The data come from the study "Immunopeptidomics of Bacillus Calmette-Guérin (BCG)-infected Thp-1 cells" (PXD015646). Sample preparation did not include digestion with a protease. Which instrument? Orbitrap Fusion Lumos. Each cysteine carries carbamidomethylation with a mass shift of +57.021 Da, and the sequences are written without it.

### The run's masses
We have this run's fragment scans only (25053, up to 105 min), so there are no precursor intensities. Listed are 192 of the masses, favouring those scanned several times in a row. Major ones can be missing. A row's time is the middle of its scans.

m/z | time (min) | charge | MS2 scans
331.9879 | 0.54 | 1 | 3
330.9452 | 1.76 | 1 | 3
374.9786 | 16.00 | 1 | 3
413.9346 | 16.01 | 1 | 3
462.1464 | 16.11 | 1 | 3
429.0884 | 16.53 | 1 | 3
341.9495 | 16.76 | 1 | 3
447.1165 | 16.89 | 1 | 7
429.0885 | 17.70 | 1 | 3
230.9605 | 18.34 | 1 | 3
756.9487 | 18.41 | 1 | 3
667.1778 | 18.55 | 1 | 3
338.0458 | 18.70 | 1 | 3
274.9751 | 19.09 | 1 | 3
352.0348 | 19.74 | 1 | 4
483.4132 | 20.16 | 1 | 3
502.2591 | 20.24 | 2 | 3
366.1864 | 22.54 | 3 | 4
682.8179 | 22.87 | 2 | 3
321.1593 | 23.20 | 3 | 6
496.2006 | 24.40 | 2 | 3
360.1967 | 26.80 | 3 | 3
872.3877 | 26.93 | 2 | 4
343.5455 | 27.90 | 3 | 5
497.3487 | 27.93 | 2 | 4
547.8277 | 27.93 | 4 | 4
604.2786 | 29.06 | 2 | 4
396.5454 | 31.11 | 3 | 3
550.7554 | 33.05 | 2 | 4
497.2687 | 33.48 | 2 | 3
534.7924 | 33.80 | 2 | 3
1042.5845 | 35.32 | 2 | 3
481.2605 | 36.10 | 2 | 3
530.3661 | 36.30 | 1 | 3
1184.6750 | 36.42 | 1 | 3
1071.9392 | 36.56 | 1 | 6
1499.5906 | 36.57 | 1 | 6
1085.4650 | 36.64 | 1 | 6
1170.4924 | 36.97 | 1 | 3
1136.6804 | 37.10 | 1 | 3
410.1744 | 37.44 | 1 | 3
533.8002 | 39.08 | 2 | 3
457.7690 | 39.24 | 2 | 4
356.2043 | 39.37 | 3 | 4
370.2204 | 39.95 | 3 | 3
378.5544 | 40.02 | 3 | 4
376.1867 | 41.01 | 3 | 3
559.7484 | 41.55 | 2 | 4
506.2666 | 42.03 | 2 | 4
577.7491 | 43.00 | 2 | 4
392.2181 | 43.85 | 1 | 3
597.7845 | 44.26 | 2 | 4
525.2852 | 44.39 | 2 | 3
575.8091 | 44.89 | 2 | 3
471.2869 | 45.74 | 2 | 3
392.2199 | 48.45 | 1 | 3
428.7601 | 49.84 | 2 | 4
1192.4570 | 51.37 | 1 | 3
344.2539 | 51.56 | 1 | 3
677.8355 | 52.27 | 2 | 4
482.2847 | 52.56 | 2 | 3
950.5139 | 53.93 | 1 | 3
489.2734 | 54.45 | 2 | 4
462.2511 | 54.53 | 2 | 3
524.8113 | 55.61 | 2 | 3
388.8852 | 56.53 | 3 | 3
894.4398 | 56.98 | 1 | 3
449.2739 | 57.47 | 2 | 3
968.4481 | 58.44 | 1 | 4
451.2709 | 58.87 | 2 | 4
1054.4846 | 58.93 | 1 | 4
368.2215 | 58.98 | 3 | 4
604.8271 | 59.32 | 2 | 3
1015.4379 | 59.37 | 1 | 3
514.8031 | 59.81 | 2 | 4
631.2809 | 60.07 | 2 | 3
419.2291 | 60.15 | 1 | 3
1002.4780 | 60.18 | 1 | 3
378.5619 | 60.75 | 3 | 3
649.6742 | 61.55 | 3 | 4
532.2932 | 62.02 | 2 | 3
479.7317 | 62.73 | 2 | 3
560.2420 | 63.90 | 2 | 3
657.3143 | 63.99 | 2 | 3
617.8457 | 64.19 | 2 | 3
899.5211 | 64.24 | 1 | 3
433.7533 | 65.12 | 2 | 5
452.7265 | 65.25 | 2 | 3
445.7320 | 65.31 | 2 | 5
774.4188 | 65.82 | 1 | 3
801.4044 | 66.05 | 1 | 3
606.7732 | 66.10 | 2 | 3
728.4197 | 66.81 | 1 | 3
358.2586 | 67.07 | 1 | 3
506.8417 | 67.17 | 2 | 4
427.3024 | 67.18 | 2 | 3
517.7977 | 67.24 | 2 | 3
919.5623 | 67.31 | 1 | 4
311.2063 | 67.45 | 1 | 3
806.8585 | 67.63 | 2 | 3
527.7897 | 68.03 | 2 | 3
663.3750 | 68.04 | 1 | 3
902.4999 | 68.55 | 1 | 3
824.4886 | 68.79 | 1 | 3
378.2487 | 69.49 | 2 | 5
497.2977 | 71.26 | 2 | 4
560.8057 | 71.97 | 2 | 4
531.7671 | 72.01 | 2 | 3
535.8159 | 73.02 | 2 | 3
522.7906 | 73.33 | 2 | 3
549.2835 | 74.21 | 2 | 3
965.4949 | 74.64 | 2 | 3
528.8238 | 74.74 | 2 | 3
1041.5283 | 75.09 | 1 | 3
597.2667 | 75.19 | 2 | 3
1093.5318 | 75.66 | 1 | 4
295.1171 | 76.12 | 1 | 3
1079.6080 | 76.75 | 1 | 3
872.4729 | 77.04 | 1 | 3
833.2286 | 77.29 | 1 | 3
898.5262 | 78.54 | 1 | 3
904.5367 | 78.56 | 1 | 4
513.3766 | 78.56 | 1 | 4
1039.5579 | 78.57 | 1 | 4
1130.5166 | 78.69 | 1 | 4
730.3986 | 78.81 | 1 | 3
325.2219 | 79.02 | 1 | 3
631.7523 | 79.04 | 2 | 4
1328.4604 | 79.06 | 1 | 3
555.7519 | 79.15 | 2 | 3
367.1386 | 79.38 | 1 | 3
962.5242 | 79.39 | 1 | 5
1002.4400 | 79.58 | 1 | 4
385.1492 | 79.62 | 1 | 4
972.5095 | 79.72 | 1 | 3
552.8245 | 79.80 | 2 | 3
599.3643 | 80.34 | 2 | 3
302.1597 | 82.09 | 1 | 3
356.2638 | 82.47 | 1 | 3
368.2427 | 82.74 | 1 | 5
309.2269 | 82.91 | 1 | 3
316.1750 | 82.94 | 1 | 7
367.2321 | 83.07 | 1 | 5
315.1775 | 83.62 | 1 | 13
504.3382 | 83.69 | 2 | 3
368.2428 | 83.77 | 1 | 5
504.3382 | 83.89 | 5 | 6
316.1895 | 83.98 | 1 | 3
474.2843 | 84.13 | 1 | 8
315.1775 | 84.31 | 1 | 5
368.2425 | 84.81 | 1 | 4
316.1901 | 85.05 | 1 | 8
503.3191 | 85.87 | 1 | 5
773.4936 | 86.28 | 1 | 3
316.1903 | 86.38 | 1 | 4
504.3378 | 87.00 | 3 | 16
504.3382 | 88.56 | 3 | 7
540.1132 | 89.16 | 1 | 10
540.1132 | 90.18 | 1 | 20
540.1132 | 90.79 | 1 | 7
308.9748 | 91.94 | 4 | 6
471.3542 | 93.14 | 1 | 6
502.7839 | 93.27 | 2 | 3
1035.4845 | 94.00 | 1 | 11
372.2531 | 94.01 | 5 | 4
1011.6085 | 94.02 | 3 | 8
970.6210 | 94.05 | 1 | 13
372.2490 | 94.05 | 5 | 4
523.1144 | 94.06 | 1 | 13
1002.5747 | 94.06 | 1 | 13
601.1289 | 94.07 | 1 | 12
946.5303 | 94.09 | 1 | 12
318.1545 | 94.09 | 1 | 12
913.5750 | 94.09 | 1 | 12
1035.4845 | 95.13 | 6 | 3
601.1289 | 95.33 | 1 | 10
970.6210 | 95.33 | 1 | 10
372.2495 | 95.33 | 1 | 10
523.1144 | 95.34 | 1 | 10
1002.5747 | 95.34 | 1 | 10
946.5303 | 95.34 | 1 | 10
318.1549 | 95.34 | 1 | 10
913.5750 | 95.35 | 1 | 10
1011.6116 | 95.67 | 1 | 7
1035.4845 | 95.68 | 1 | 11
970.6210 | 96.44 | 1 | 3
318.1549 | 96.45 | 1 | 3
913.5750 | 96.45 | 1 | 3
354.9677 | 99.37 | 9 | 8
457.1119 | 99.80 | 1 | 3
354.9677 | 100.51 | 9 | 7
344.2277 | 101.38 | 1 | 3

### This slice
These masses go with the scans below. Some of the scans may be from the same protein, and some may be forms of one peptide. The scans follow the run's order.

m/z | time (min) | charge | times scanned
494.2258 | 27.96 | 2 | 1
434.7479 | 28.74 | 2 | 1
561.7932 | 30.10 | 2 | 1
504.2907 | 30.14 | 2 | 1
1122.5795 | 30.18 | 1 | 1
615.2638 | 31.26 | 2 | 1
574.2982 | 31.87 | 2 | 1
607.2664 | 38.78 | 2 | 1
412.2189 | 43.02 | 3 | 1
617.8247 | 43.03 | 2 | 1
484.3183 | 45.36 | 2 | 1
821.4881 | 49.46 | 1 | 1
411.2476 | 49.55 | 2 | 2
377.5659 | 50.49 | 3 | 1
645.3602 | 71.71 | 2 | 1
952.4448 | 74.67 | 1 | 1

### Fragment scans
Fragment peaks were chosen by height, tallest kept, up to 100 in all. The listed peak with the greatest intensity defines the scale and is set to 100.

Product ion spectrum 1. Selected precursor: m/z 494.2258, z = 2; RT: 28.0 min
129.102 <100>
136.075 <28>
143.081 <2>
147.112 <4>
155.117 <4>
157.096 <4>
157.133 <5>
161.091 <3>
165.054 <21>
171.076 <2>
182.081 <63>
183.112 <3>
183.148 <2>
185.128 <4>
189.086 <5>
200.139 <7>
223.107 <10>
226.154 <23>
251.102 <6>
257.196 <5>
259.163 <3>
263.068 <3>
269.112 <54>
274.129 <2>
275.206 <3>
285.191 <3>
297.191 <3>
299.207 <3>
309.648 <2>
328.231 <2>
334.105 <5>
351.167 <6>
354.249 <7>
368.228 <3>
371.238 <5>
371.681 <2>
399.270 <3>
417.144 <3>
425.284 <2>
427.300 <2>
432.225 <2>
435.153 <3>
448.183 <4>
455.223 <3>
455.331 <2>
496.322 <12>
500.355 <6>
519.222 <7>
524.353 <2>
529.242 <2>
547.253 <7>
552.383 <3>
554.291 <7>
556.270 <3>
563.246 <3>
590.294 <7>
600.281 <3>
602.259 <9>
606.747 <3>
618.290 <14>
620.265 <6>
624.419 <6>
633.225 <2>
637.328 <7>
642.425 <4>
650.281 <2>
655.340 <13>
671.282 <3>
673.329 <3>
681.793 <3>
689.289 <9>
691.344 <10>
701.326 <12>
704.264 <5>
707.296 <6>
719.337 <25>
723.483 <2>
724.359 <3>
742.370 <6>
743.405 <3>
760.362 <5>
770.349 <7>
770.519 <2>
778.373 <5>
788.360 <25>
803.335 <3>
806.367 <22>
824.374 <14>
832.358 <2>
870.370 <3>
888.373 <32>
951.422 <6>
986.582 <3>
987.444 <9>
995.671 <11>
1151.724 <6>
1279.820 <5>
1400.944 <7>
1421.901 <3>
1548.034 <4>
Proposed sequence: VGKM(ox)DATSY
Conf.: almost certain
Peak labels: y1 (182.081) | y2 (269.112) | y8 (888.373) | b2 (157.096) | b3 (285.191) | b4 (432.225) | b5 (547.253) | b5²⁺ (274.129) | b6 (618.290) | b6²⁺ (309.648) | b7 (719.337) | b8 (806.367) | y2-H2O (251.102) | y8-CH4SO (824.374) | y8-H2O (870.370) | b4-CH4SO (368.228) | b5-H2O (529.242) | b6-CH4SO (554.291) | b6-H2O (600.281) | b7-CH4SO (655.340) | b7-H2O (701.326) | b7-H2O²⁺ (351.167) | b8-CH4SO (742.370) | b8-H2O (788.360) | a2 (129.102) | a3 (257.196) | a6 (590.294) | a7 (691.344) | a8 (778.373) | prec (987.444) | internal TS-CO (161.091) | internal TS-H2O (171.076) | internal TS (189.086) | internal M(ox)D (263.068) | internal M(ox)DA (334.105) | internal M(ox)DAT (435.153) | internal GKM(ox)D (448.183) | Imm-Y (136.075)

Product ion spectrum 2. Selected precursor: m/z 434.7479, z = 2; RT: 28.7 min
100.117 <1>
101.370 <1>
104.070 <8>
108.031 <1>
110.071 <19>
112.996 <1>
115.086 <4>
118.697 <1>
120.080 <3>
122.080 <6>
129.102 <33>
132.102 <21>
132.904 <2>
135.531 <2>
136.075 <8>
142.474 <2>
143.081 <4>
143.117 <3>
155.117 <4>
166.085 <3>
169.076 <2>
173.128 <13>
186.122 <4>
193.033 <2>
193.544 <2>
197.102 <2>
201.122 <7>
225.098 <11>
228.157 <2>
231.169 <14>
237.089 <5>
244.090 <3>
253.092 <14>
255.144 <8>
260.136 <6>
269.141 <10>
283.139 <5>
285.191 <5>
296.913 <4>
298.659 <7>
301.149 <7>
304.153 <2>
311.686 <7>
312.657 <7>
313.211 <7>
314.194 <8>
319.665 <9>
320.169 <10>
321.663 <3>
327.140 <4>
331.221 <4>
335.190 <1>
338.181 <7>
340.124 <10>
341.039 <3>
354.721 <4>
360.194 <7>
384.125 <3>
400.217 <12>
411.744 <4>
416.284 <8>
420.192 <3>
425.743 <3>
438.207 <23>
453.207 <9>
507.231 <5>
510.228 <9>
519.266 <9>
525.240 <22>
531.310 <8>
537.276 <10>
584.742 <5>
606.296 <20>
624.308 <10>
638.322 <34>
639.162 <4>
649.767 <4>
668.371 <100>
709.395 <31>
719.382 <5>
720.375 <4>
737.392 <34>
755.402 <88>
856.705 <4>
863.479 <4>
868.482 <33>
Proposed sequence: LSHDGKVL
Conf.: almost certain
Peak labels: y1 (132.102) | y2 (231.169) | y4 (416.284) | y5 (531.310) | y6 (668.371) | y7 (755.402) | b2 (201.122) | b3 (338.181) | b4 (453.207) | b5 (510.228) | b6 (638.322) | b6²⁺ (319.665) | b7 (737.392) | b3-H2O (320.169) | b7-H2O (719.382) | b7-H2O²⁺ (360.194) | a2 (173.128) | a7 (709.395) | prec-H2O²⁺ (425.743) | prec (868.482) | internal GK (186.122) | internal SH-CO (197.102) | internal SH (225.098) | internal HD (253.092) | internal GKV (285.191) | internal DGK (301.149) | internal SHD (340.124) | internal DGKV (400.217) | internal HDGK (438.207) | Imm-H (110.071)

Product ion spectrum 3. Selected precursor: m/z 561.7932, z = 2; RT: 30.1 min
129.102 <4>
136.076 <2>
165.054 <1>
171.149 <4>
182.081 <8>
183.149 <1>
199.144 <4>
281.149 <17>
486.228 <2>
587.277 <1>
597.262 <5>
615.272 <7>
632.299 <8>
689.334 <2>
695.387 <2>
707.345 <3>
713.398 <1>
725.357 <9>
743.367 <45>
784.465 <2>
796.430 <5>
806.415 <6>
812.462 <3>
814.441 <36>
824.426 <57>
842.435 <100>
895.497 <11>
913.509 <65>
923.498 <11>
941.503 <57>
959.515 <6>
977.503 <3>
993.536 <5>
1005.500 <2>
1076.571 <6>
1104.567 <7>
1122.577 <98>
Proposed sequence: EAREEKVVY
Conf.: almost certain
Peak labels: y1 (182.081) | y2 (281.149) | y8 (993.536) | b4 (486.228) | b5 (615.272) | b6 (743.367) | b7 (842.435) | b8 (941.503) | b5-H2O (597.262) | b6-H2O (725.357) | b7-H2O (824.426) | b8-H2O (923.498) | a5 (587.277) | a7 (814.441) | a8 (913.509) | prec (1122.577) | internal VV-CO (171.149) | internal VV (199.144) | Imm-Y (136.076)

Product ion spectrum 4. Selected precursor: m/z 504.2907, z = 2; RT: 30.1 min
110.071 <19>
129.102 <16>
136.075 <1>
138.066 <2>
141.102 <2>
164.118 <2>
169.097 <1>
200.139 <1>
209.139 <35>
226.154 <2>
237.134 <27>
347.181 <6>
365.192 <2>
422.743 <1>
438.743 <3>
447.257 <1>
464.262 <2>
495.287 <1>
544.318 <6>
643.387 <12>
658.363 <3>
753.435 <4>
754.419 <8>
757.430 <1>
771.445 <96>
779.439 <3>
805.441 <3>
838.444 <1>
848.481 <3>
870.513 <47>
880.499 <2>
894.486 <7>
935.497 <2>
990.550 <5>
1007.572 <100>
Proposed sequence: HVQVARNAL
Conf.: almost certain
Peak labels: y5 (544.318) | y6 (643.387) | y7 (771.445) | y8 (870.513) | b2 (237.134) | b3 (365.192) | b4 (464.262) | b7 (805.441) | b8²⁺ (438.743) | y7-NH3 (754.419) | b3-H2O (347.181) | a2 (209.139) | prec-H2O²⁺ (495.287) | prec (1007.572) | Imm-H (110.071)

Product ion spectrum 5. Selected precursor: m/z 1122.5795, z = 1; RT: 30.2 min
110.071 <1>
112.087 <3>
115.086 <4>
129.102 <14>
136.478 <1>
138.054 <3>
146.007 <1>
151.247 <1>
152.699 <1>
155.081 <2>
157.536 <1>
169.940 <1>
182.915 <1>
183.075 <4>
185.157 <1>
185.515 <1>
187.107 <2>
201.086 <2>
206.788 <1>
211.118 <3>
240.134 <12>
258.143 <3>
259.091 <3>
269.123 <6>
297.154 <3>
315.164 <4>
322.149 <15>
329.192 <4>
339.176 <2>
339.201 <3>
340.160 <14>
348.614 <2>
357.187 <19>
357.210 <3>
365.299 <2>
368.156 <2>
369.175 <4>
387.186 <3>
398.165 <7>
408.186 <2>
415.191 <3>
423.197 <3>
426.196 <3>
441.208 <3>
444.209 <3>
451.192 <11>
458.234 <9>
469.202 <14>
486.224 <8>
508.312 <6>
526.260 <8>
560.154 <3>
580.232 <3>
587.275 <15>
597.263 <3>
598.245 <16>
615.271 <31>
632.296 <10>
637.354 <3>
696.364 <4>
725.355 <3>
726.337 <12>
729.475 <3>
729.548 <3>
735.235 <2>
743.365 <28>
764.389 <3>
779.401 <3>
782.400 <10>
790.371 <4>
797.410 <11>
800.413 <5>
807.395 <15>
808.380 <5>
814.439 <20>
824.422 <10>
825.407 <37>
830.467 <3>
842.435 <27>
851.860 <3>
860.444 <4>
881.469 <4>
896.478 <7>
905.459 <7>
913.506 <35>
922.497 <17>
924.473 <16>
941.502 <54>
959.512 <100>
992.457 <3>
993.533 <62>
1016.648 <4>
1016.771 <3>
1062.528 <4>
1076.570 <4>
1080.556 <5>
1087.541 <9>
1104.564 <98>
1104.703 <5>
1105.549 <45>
Same neutral mass as scan 3, in a different charge state and at about the same time. Recurring here: that scan's b4, b5, b6, b7, b8 and y8.
Proposed sequence: EAREEKVVY
Conf.: almost certain
Peak labels: y4 (508.312) | y5 (637.354) | y7 (922.497) | y8 (993.533) | b2 (201.086) | b3 (357.187) | b4 (486.224) | b5 (615.271) | b6 (743.365) | b7 (842.435) | b8 (941.502) | b4-NH3 (469.202) | b5-H2O (597.263) | b5-NH3 (598.245) | b6-H2O (725.355) | b6-NH3 (726.337) | b7-H2O (824.422) | b7-NH3 (825.407) | b8-NH3 (924.473) | a3 (329.192) | a4 (458.234) | a5 (587.275) | a7 (814.439) | a8 (913.506) | prec-H2O (1104.564) | prec-NH3 (1105.549) | internal EK-H2O (240.134) | internal EK (258.143) | internal EE (259.091) | internal EKV-H2O (339.201) | internal EKV (357.210) | internal EEK-H2O (369.175) | internal EEK (387.186) | internal REE (415.191) | Imm-R-NH3 (112.087)

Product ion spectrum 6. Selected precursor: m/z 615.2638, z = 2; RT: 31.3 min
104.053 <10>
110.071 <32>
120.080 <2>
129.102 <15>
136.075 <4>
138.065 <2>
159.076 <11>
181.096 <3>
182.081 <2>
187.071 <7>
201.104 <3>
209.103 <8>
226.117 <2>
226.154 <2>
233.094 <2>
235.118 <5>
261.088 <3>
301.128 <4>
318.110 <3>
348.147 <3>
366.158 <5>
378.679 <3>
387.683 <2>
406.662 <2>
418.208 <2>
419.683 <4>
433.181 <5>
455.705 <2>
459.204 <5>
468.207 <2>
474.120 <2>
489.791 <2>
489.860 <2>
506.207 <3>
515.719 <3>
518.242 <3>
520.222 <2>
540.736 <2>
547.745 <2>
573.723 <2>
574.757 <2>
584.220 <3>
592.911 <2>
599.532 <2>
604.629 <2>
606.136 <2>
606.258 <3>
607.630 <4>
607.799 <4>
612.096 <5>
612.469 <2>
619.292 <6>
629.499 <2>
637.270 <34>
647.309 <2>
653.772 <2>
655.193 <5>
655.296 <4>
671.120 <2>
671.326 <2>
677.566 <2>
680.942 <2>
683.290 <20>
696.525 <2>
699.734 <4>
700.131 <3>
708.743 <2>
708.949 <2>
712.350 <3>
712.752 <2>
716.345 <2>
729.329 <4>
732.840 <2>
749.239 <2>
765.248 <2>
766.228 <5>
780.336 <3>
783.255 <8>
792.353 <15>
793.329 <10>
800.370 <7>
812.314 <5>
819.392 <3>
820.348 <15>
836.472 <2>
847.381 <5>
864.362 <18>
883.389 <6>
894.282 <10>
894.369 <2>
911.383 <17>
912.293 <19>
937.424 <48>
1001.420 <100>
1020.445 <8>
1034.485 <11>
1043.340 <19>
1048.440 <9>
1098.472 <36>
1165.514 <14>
Proposed sequence: MPHANM(ox)NVHY
Conf.: almost certain
Peak labels: y1 (182.081) | y3 (418.208) | y6 (793.329) | y7 (864.362) | y8 (1001.420) | y9 (1098.472) | b3 (366.158) | b7 (812.314) | b7²⁺ (406.662) | b8 (911.383) | b9 (1048.440) | y2-H2O (301.128) | y6-CH4SO (729.329) | y7-CH4SO (800.370) | y8-CH4SO (937.424) | b3-H2O (348.147) | b8-CH4SO (847.381) | b9-H2O²⁺ (515.719) | a2 (201.104) | a8 (883.389) | a9 (1020.445) | prec-H2O²⁺ (606.258) | Imm-M (104.053) | Imm-H (110.071) | Imm-Y (136.075)

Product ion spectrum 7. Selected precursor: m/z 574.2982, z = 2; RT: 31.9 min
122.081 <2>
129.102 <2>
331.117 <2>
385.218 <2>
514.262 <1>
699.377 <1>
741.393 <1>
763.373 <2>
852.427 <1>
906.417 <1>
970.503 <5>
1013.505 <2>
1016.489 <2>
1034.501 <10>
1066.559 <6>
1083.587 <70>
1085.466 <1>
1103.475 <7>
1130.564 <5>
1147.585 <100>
Proposed sequence: no reliable match

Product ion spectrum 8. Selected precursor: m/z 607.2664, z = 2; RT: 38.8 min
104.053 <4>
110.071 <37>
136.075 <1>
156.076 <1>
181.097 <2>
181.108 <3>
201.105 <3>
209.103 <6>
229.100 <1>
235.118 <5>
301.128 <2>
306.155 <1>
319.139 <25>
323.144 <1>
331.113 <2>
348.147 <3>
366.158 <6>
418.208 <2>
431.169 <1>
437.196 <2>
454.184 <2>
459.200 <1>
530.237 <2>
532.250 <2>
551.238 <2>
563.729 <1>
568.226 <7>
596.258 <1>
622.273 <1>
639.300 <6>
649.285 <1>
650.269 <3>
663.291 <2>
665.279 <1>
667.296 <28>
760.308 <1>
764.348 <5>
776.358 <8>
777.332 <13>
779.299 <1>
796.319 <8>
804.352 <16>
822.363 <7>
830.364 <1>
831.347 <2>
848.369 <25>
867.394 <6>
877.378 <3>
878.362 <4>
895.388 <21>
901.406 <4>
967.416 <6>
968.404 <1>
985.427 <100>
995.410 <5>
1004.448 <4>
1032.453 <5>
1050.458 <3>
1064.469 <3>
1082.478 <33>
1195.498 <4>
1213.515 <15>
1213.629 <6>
Relative to scan 6, this peptide measures about 15.99 Da lighter. Shared peaks include that scan's b3 and y3. Moved by the same mass: that scan's b7 to 796.319, b8 to 895.388, b9 to 1032.453, y6 to 777.332, y7 to 848.369.
Proposed sequence: MPHANMNVHY
Conf.: almost certain
Peak labels: y2 (319.139) | y3 (418.208) | y4 (532.250) | y5 (663.291) | y6 (777.332) | y7 (848.369) | y8 (985.427) | y9 (1082.478) | b2 (229.100) | b3 (366.158) | b4 (437.196) | b5 (551.238) | b7 (796.319) | b8 (895.388) | b9 (1032.453) | y2-H2O (301.128) | y6-NH3 (760.308) | y7-NH3 (831.347) | y8-NH3 (968.404) | b3-H2O (348.147) | b7-NH3 (779.299) | b8-H2O (877.378) | b8-NH3 (878.362) | a2 (201.105) | a8 (867.394) | a9 (1004.448) | prec (1213.515) | internal HA-CO (181.108) | internal HA (209.103) | internal PH (235.118) | internal PHA (306.155) | internal HAN (323.144) | internal ANMN (431.169) | internal HANM (454.184) | internal NMNV (459.200) | internal PHANMN (665.279) | Imm-M (104.053) | Imm-H (110.071) | Imm-Y (136.075)

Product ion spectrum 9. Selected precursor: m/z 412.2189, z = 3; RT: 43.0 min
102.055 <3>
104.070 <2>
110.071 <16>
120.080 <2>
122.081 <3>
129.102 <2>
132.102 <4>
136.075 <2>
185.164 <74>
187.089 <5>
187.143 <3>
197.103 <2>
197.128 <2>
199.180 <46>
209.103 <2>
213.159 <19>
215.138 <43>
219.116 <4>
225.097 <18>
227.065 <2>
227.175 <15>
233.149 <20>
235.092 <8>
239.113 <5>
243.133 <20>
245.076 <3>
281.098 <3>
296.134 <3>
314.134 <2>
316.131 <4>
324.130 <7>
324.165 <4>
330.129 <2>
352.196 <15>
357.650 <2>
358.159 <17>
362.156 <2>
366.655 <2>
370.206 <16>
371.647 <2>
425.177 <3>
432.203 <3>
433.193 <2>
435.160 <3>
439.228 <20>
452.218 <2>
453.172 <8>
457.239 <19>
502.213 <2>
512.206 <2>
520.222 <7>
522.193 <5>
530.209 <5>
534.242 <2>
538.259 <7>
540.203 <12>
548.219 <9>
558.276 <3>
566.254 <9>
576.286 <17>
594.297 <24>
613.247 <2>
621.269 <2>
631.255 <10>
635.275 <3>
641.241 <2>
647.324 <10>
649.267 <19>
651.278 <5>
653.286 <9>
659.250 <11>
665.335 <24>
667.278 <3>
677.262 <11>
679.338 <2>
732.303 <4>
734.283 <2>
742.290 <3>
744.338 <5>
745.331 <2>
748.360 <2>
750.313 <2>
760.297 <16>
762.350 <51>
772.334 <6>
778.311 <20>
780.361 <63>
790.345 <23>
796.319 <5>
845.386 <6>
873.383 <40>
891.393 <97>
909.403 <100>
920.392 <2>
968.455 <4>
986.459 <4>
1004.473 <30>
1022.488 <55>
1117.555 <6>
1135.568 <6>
Proposed sequence: VLLEDAHSHTL
Conf.: almost certain
Peak labels: y1 (132.102) | y2 (233.149) | y3 (370.206) | y4 (457.239) | y5 (594.297) | y6 (665.335) | y7 (780.361) | y8 (909.403) | y9 (1022.488) | y10 (1135.568) | b2 (213.159) | y2-H2O (215.138) | y3-H2O (352.196) | y4-H2O (439.228) | y5-H2O (576.286) | y6-H2O (647.324) | y6-H2O²⁺ (324.165) | y7-H2O (762.350) | y8-H2O (891.393) | y9-H2O (1004.473) | y10-H2O (1117.555) | a2 (185.164) | internal HS-CO (197.103) | internal LL-CO (199.180) | internal AH (209.103) | internal HS (225.097) | internal ED-H2O (227.065) | internal LL (227.175) | internal HT (239.113) | internal LE (243.133) | internal ED (245.076) | internal AHS (296.134) | internal DAH (324.130) | internal LED (358.159) | internal HSH (362.156) | internal AHSH (433.193) | internal EDAH (453.172) | Imm-E (102.055) | Imm-H (110.071)

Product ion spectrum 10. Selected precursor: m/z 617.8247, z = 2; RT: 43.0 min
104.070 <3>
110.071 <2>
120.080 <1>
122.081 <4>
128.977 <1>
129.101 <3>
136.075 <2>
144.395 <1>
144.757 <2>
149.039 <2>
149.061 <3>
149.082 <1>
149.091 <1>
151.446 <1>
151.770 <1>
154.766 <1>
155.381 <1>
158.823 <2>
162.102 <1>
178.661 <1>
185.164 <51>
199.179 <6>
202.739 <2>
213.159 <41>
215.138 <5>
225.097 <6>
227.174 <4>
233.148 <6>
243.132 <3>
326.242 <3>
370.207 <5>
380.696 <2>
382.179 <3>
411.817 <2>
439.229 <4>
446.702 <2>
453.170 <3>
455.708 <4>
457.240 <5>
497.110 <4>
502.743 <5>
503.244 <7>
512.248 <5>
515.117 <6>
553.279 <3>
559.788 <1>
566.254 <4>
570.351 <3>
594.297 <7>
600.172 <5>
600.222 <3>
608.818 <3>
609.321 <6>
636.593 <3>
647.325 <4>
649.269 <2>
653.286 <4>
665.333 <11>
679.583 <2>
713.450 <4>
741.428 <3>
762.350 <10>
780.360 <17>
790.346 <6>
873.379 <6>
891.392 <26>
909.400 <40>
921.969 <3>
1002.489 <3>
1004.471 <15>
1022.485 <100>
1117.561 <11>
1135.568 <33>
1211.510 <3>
The same neutral mass as scan 9, at another charge and at about the same time. Recurring here: that scan's y3, y4, y5, y6, y7, y8, y9 and y10.
Proposed sequence: VLLEDAHSHTL
Conf.: almost certain
Peak labels: y2 (233.148) | y3 (370.207) | y4 (457.240) | y5 (594.297) | y6 (665.333) | y7 (780.360) | y8 (909.400) | y9 (1022.485) | y10 (1135.568) | b2 (213.159) | b3 (326.242) | b9 (1002.489) | y2-H2O (215.138) | y4-H2O (439.229) | y6-H2O (647.325) | y7-H2O (762.350) | y8-H2O (891.392) | y9-H2O (1004.471) | y9-H2O²⁺ (502.743) | y10-H2O (1117.561) | a2 (185.164) | prec-H2O²⁺ (608.818) | internal LL-CO (199.179) | internal HS (225.097) | internal LL (227.174) | internal LE (243.132) | internal EDAH (453.170) | Imm-H (110.071)

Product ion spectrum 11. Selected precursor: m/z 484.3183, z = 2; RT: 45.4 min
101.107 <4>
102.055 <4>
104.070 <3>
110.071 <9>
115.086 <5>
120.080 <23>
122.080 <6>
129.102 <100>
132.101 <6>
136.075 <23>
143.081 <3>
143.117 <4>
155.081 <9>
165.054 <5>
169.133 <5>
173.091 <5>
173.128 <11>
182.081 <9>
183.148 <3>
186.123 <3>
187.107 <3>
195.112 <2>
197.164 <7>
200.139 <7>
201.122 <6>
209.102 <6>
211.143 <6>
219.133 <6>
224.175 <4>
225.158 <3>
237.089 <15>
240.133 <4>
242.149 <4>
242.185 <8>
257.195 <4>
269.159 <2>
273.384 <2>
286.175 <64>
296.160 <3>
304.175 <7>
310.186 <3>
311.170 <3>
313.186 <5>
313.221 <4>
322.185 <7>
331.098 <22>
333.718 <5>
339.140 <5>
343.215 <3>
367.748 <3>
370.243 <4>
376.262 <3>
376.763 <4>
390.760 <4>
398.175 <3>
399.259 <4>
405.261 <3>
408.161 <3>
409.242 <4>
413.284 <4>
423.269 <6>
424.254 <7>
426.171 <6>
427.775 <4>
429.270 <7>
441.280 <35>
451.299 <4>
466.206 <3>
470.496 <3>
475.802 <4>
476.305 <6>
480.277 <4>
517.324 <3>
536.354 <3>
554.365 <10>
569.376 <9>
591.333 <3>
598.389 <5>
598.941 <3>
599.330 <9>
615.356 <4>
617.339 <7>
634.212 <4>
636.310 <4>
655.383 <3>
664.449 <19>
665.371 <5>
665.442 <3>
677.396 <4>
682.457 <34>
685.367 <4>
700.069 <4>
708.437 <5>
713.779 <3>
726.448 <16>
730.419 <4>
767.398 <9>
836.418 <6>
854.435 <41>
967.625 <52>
Proposed sequence: KIQAKLPGI
Conf.: about even
Other contenders: KIQAKIPGL, about even
Leucine and isoleucine cannot be told apart here.
Peak labels under the best match: y1 (132.101) | y3 (286.175) | y4 (399.259) | y6 (598.389) | y7 (726.448) | b2 (242.185) | b3 (370.243) | b4 (441.280) | b5 (569.376) | b6 (682.457) | b2-H2O (224.175) | b2-NH3 (225.158) | b4-H2O (423.269) | b4-NH3 (424.254) | b6-H2O (664.449) | a1 (101.107) | a4 (413.284) | prec-NH3²⁺ (475.802) | prec (967.625) | internal IQA (313.186) | internal AKL (313.221)

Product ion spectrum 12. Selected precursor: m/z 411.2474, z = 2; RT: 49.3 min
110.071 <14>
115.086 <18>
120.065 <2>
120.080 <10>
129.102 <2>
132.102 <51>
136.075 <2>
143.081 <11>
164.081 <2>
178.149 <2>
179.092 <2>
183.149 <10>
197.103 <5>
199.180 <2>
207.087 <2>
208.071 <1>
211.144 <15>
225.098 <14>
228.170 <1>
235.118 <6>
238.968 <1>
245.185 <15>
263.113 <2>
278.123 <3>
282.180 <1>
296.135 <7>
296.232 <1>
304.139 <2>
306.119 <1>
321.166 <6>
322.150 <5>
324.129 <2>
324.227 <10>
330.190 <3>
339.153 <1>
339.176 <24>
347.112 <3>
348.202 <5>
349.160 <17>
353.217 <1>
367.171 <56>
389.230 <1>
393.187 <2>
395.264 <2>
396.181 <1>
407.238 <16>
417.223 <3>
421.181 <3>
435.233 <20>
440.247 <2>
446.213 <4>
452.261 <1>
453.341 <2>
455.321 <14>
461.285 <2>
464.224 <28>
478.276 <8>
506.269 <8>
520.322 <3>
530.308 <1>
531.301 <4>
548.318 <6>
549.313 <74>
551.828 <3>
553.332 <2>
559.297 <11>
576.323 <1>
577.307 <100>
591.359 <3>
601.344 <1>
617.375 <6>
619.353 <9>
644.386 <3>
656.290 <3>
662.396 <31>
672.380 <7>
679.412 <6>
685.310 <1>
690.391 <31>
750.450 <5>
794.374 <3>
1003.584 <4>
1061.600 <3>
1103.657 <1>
Proposed sequence: AASHPLLL
Conf.: highly likely
Peak labels: y1 (132.102) | y2 (245.185) | y4 (455.321) | y6 (679.412) | y7 (750.450) | b2 (143.081) | b4 (367.171) | b5 (464.224) | b6 (577.307) | b7 (690.391) | b4-H2O (349.160) | b5-H2O (446.213) | b6-H2O (559.297) | b7-H2O (672.380) | a2 (115.086) | a4 (339.176) | a6 (549.313) | a7 (662.396) | internal PL-CO (183.149) | internal SH-CO (197.103) | internal SH-H2O (207.087) | internal PL (211.144) | internal SH (225.098) | internal HP (235.118) | internal ASH-H2O (278.123) | internal ASH (296.135) | internal SHP-H2O (304.139) | internal SHP (322.150) | internal PLL (324.227) | internal HPL (348.202) | internal ASHP (393.187) | internal SHPL (435.233) | internal HPLL (461.285) | Imm-H (110.071)

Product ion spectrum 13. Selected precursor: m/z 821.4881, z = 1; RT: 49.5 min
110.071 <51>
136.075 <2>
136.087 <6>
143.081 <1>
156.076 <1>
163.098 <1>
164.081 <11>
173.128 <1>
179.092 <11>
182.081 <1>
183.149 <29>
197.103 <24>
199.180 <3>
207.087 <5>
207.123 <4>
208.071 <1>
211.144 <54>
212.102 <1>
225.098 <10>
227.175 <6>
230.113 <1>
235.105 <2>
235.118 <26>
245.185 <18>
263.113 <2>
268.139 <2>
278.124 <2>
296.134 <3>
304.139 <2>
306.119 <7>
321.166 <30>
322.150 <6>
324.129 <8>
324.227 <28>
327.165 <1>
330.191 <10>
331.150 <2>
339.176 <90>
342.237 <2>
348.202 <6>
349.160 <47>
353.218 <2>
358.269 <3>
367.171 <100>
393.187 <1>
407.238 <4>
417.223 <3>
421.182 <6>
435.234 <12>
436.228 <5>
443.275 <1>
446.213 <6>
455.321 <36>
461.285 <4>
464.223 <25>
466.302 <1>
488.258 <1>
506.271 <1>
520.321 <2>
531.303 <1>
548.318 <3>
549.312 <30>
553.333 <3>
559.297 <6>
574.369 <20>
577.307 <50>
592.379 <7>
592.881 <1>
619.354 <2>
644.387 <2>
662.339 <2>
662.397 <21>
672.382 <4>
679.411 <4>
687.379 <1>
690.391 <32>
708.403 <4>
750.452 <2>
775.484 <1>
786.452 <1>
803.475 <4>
Same neutral mass as scan 12, at another charge and at about the same time. The peaks in common include scan 12's b4, b5, b6, b7, y2, y4, y6 and y7.
Proposed sequence: AASHPLLL
Conf.: almost certain
Peak labels: y2 (245.185) | y3 (358.269) | y4 (455.321) | y5 (592.379) | y6 (679.411) | y7 (750.452) | b2 (143.081) | b3 (230.113) | b4 (367.171) | b5 (464.223) | b6 (577.307) | b7 (690.391) | y2-H2O (227.175) | b4-H2O (349.160) | b5-H2O (446.213) | b6-H2O (559.297) | b7-H2O (672.382) | a4 (339.176) | a5 (436.228) | a6 (549.312) | a7 (662.397) | prec-H2O (803.475) | internal PL-CO (183.149) | internal SH-CO (197.103) | internal SH-H2O (207.087) | internal HP-CO (207.123) | internal PL (211.144) | internal SH (225.098) | internal HP (235.118) | internal ASH-H2O (278.124) | internal ASH (296.134) | internal SHP-H2O (304.139) | internal SHP (322.150) | internal PLL (324.227) | internal HPL (348.202) | internal ASHP (393.187) | internal SHPL (435.234) | internal HPLL (461.285) | Imm-H (110.071)

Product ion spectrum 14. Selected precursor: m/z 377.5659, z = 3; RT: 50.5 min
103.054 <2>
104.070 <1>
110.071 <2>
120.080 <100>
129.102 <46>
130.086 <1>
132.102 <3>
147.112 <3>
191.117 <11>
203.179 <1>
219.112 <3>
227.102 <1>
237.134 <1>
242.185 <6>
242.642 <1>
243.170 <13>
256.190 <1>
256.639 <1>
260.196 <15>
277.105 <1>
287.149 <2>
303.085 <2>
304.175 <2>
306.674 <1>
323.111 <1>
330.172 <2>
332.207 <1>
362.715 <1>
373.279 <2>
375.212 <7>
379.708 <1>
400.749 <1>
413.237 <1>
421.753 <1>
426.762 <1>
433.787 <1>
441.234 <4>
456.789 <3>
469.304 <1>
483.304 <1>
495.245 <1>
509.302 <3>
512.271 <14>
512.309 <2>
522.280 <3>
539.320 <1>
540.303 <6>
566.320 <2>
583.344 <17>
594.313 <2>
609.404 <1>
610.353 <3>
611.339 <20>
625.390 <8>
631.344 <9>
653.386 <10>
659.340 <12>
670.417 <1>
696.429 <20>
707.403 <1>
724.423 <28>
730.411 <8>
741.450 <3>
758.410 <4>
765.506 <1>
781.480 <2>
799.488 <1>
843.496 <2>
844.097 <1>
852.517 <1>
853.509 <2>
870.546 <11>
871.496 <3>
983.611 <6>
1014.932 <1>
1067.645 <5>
Proposed sequence: FAFRHVLKL
Conf.: almost certain
Peak labels: y1 (132.102) | y2 (260.196) | y3 (373.279) | y5 (609.404) | y6 (765.506) | y7²⁺ (456.789) | y8 (983.611) | b2 (219.112) | b4 (522.280) | b5 (659.340) | b5²⁺ (330.172) | b6 (758.410) | b6²⁺ (379.708) | b7 (871.496) | y2-H2O (242.185) | y2-NH3 (243.170) | a2 (191.117) | a5 (631.344) | a6 (730.411) | a7 (843.496) | internal AFR (375.212) | internal FRH (441.234) | internal AFRH (512.271) | internal FRHV (540.303) | Imm-H (110.071) | Imm-F (120.080)

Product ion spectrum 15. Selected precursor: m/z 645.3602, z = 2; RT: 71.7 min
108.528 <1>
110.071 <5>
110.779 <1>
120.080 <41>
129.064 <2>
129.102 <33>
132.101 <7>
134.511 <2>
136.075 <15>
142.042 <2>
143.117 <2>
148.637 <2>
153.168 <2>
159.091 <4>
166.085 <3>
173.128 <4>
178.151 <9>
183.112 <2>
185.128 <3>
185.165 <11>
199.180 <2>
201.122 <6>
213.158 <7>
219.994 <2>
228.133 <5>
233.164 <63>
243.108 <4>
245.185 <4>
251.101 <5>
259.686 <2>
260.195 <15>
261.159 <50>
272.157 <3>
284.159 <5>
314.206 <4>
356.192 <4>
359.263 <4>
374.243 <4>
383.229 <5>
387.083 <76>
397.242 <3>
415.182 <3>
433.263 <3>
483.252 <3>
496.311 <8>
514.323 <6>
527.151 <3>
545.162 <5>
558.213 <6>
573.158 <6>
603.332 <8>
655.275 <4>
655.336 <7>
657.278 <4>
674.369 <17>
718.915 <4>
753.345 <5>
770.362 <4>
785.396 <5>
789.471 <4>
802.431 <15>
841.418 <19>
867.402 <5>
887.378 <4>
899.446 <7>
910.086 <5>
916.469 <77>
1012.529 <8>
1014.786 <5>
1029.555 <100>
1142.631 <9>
Proposed sequence: FLLNQADEVKL
Conf.: almost certain
Peak labels: y1 (132.101) | y2 (260.195) | y3 (359.263) | y5 (603.332) | y6 (674.369) | y7 (802.431) | y8 (916.469) | y9 (1029.555) | y10 (1142.631) | b2 (261.159) | b3 (374.243) | y8-NH3 (899.446) | a2 (233.164) | internal LN (228.133) | internal NQ (243.108) | internal LNQ (356.192) | internal ADEV (415.182) | Imm-F (120.080)

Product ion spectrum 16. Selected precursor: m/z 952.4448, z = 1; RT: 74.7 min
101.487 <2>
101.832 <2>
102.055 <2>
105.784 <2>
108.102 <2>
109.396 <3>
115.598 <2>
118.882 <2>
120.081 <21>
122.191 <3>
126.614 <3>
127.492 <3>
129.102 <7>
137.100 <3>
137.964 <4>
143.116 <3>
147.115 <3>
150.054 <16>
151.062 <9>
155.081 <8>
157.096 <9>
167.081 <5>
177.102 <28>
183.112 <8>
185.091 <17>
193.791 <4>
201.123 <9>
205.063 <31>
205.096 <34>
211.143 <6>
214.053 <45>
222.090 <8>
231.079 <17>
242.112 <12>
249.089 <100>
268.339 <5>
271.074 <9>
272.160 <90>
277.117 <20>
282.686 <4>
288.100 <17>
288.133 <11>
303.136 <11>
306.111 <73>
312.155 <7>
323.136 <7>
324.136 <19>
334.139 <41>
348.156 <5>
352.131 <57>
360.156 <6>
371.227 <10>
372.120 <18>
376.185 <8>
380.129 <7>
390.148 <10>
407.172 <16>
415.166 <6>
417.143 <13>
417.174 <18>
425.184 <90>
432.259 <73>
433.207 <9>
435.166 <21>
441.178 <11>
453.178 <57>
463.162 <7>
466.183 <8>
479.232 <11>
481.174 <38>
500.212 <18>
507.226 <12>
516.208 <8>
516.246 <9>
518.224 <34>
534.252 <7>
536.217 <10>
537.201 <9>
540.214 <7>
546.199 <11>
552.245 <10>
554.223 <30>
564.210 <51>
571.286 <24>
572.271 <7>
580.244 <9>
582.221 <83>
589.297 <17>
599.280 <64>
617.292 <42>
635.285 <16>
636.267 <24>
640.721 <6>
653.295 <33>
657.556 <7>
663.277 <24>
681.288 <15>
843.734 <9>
Proposed sequence: TM(ox)GFEVPGV
Conf.: almost certain
Peak labels: y3 (272.160) | y4 (371.227) | b2 (249.089) | b3 (306.111) | b4 (453.178) | b5 (582.221) | b6 (681.288) | y2-H2O (157.096) | b2-CH4SO (185.091) | b3-CH4SO (242.112) | b4-H2O (435.166) | b5-CH4SO (518.224) | b5-H2O (564.210) | b6-CH4SO (617.292) | b6-H2O (663.277) | a4 (425.184) | a5 (554.223) | a6 (653.295) | internal GFE (334.139) | internal M(ox)GF (352.131) | internal FEV (376.185) | internal GFEV (433.207) | internal M(ox)GFE (481.174) | Imm-E (102.055) | Imm-F (120.081)

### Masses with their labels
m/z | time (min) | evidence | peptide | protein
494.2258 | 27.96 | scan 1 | VGKM(ox)DATSY | TMX3
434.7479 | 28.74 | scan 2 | LSHDGKVL | SIGLEC1
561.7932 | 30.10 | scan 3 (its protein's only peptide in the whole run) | EAREEKVVY | CCDC71L (rests on one peptide)
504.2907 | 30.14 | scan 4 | HVQVARNAL | SIGLEC1
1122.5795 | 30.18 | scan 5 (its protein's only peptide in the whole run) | EAREEKVVY | CCDC71L (rests on one peptide)
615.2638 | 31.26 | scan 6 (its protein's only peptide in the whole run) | MPHANM(ox)NVHY | MSL3 (rests on one peptide)
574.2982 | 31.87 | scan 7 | unlabelled | -
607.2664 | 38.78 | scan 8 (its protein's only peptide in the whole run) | MPHANMNVHY | MSL3 (rests on one peptide)
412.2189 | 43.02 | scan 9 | VLLEDAHSHTL | SIGLEC1
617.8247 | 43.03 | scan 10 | VLLEDAHSHTL | SIGLEC1
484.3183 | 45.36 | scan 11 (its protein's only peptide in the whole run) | KIQAKLPGI (I or L uncertain) | RTN3 (or a close relative) (rests on one peptide)
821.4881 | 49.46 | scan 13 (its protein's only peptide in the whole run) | AASHPLLL | MX1 (rests on one peptide)
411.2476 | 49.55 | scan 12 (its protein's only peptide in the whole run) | AASHPLLL | MX1 (rests on one peptide)
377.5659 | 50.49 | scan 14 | FAFRHVLKL | ITGB2
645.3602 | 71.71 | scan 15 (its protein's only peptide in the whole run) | FLLNQADEVKL | ZNF438 (rests on one peptide)
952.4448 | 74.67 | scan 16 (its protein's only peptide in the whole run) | TM(ox)GFEVPGV | HBS1L (rests on one peptide)

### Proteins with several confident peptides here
- Scans 2, 4, 9 and 10: 3 peptides of Sialoadhesin (SIGLEC1, Q9BZZ2, Homo sapiens). These scans cover residues 365-375, 1379-1386 and 1401-1409 of its 1709 residues.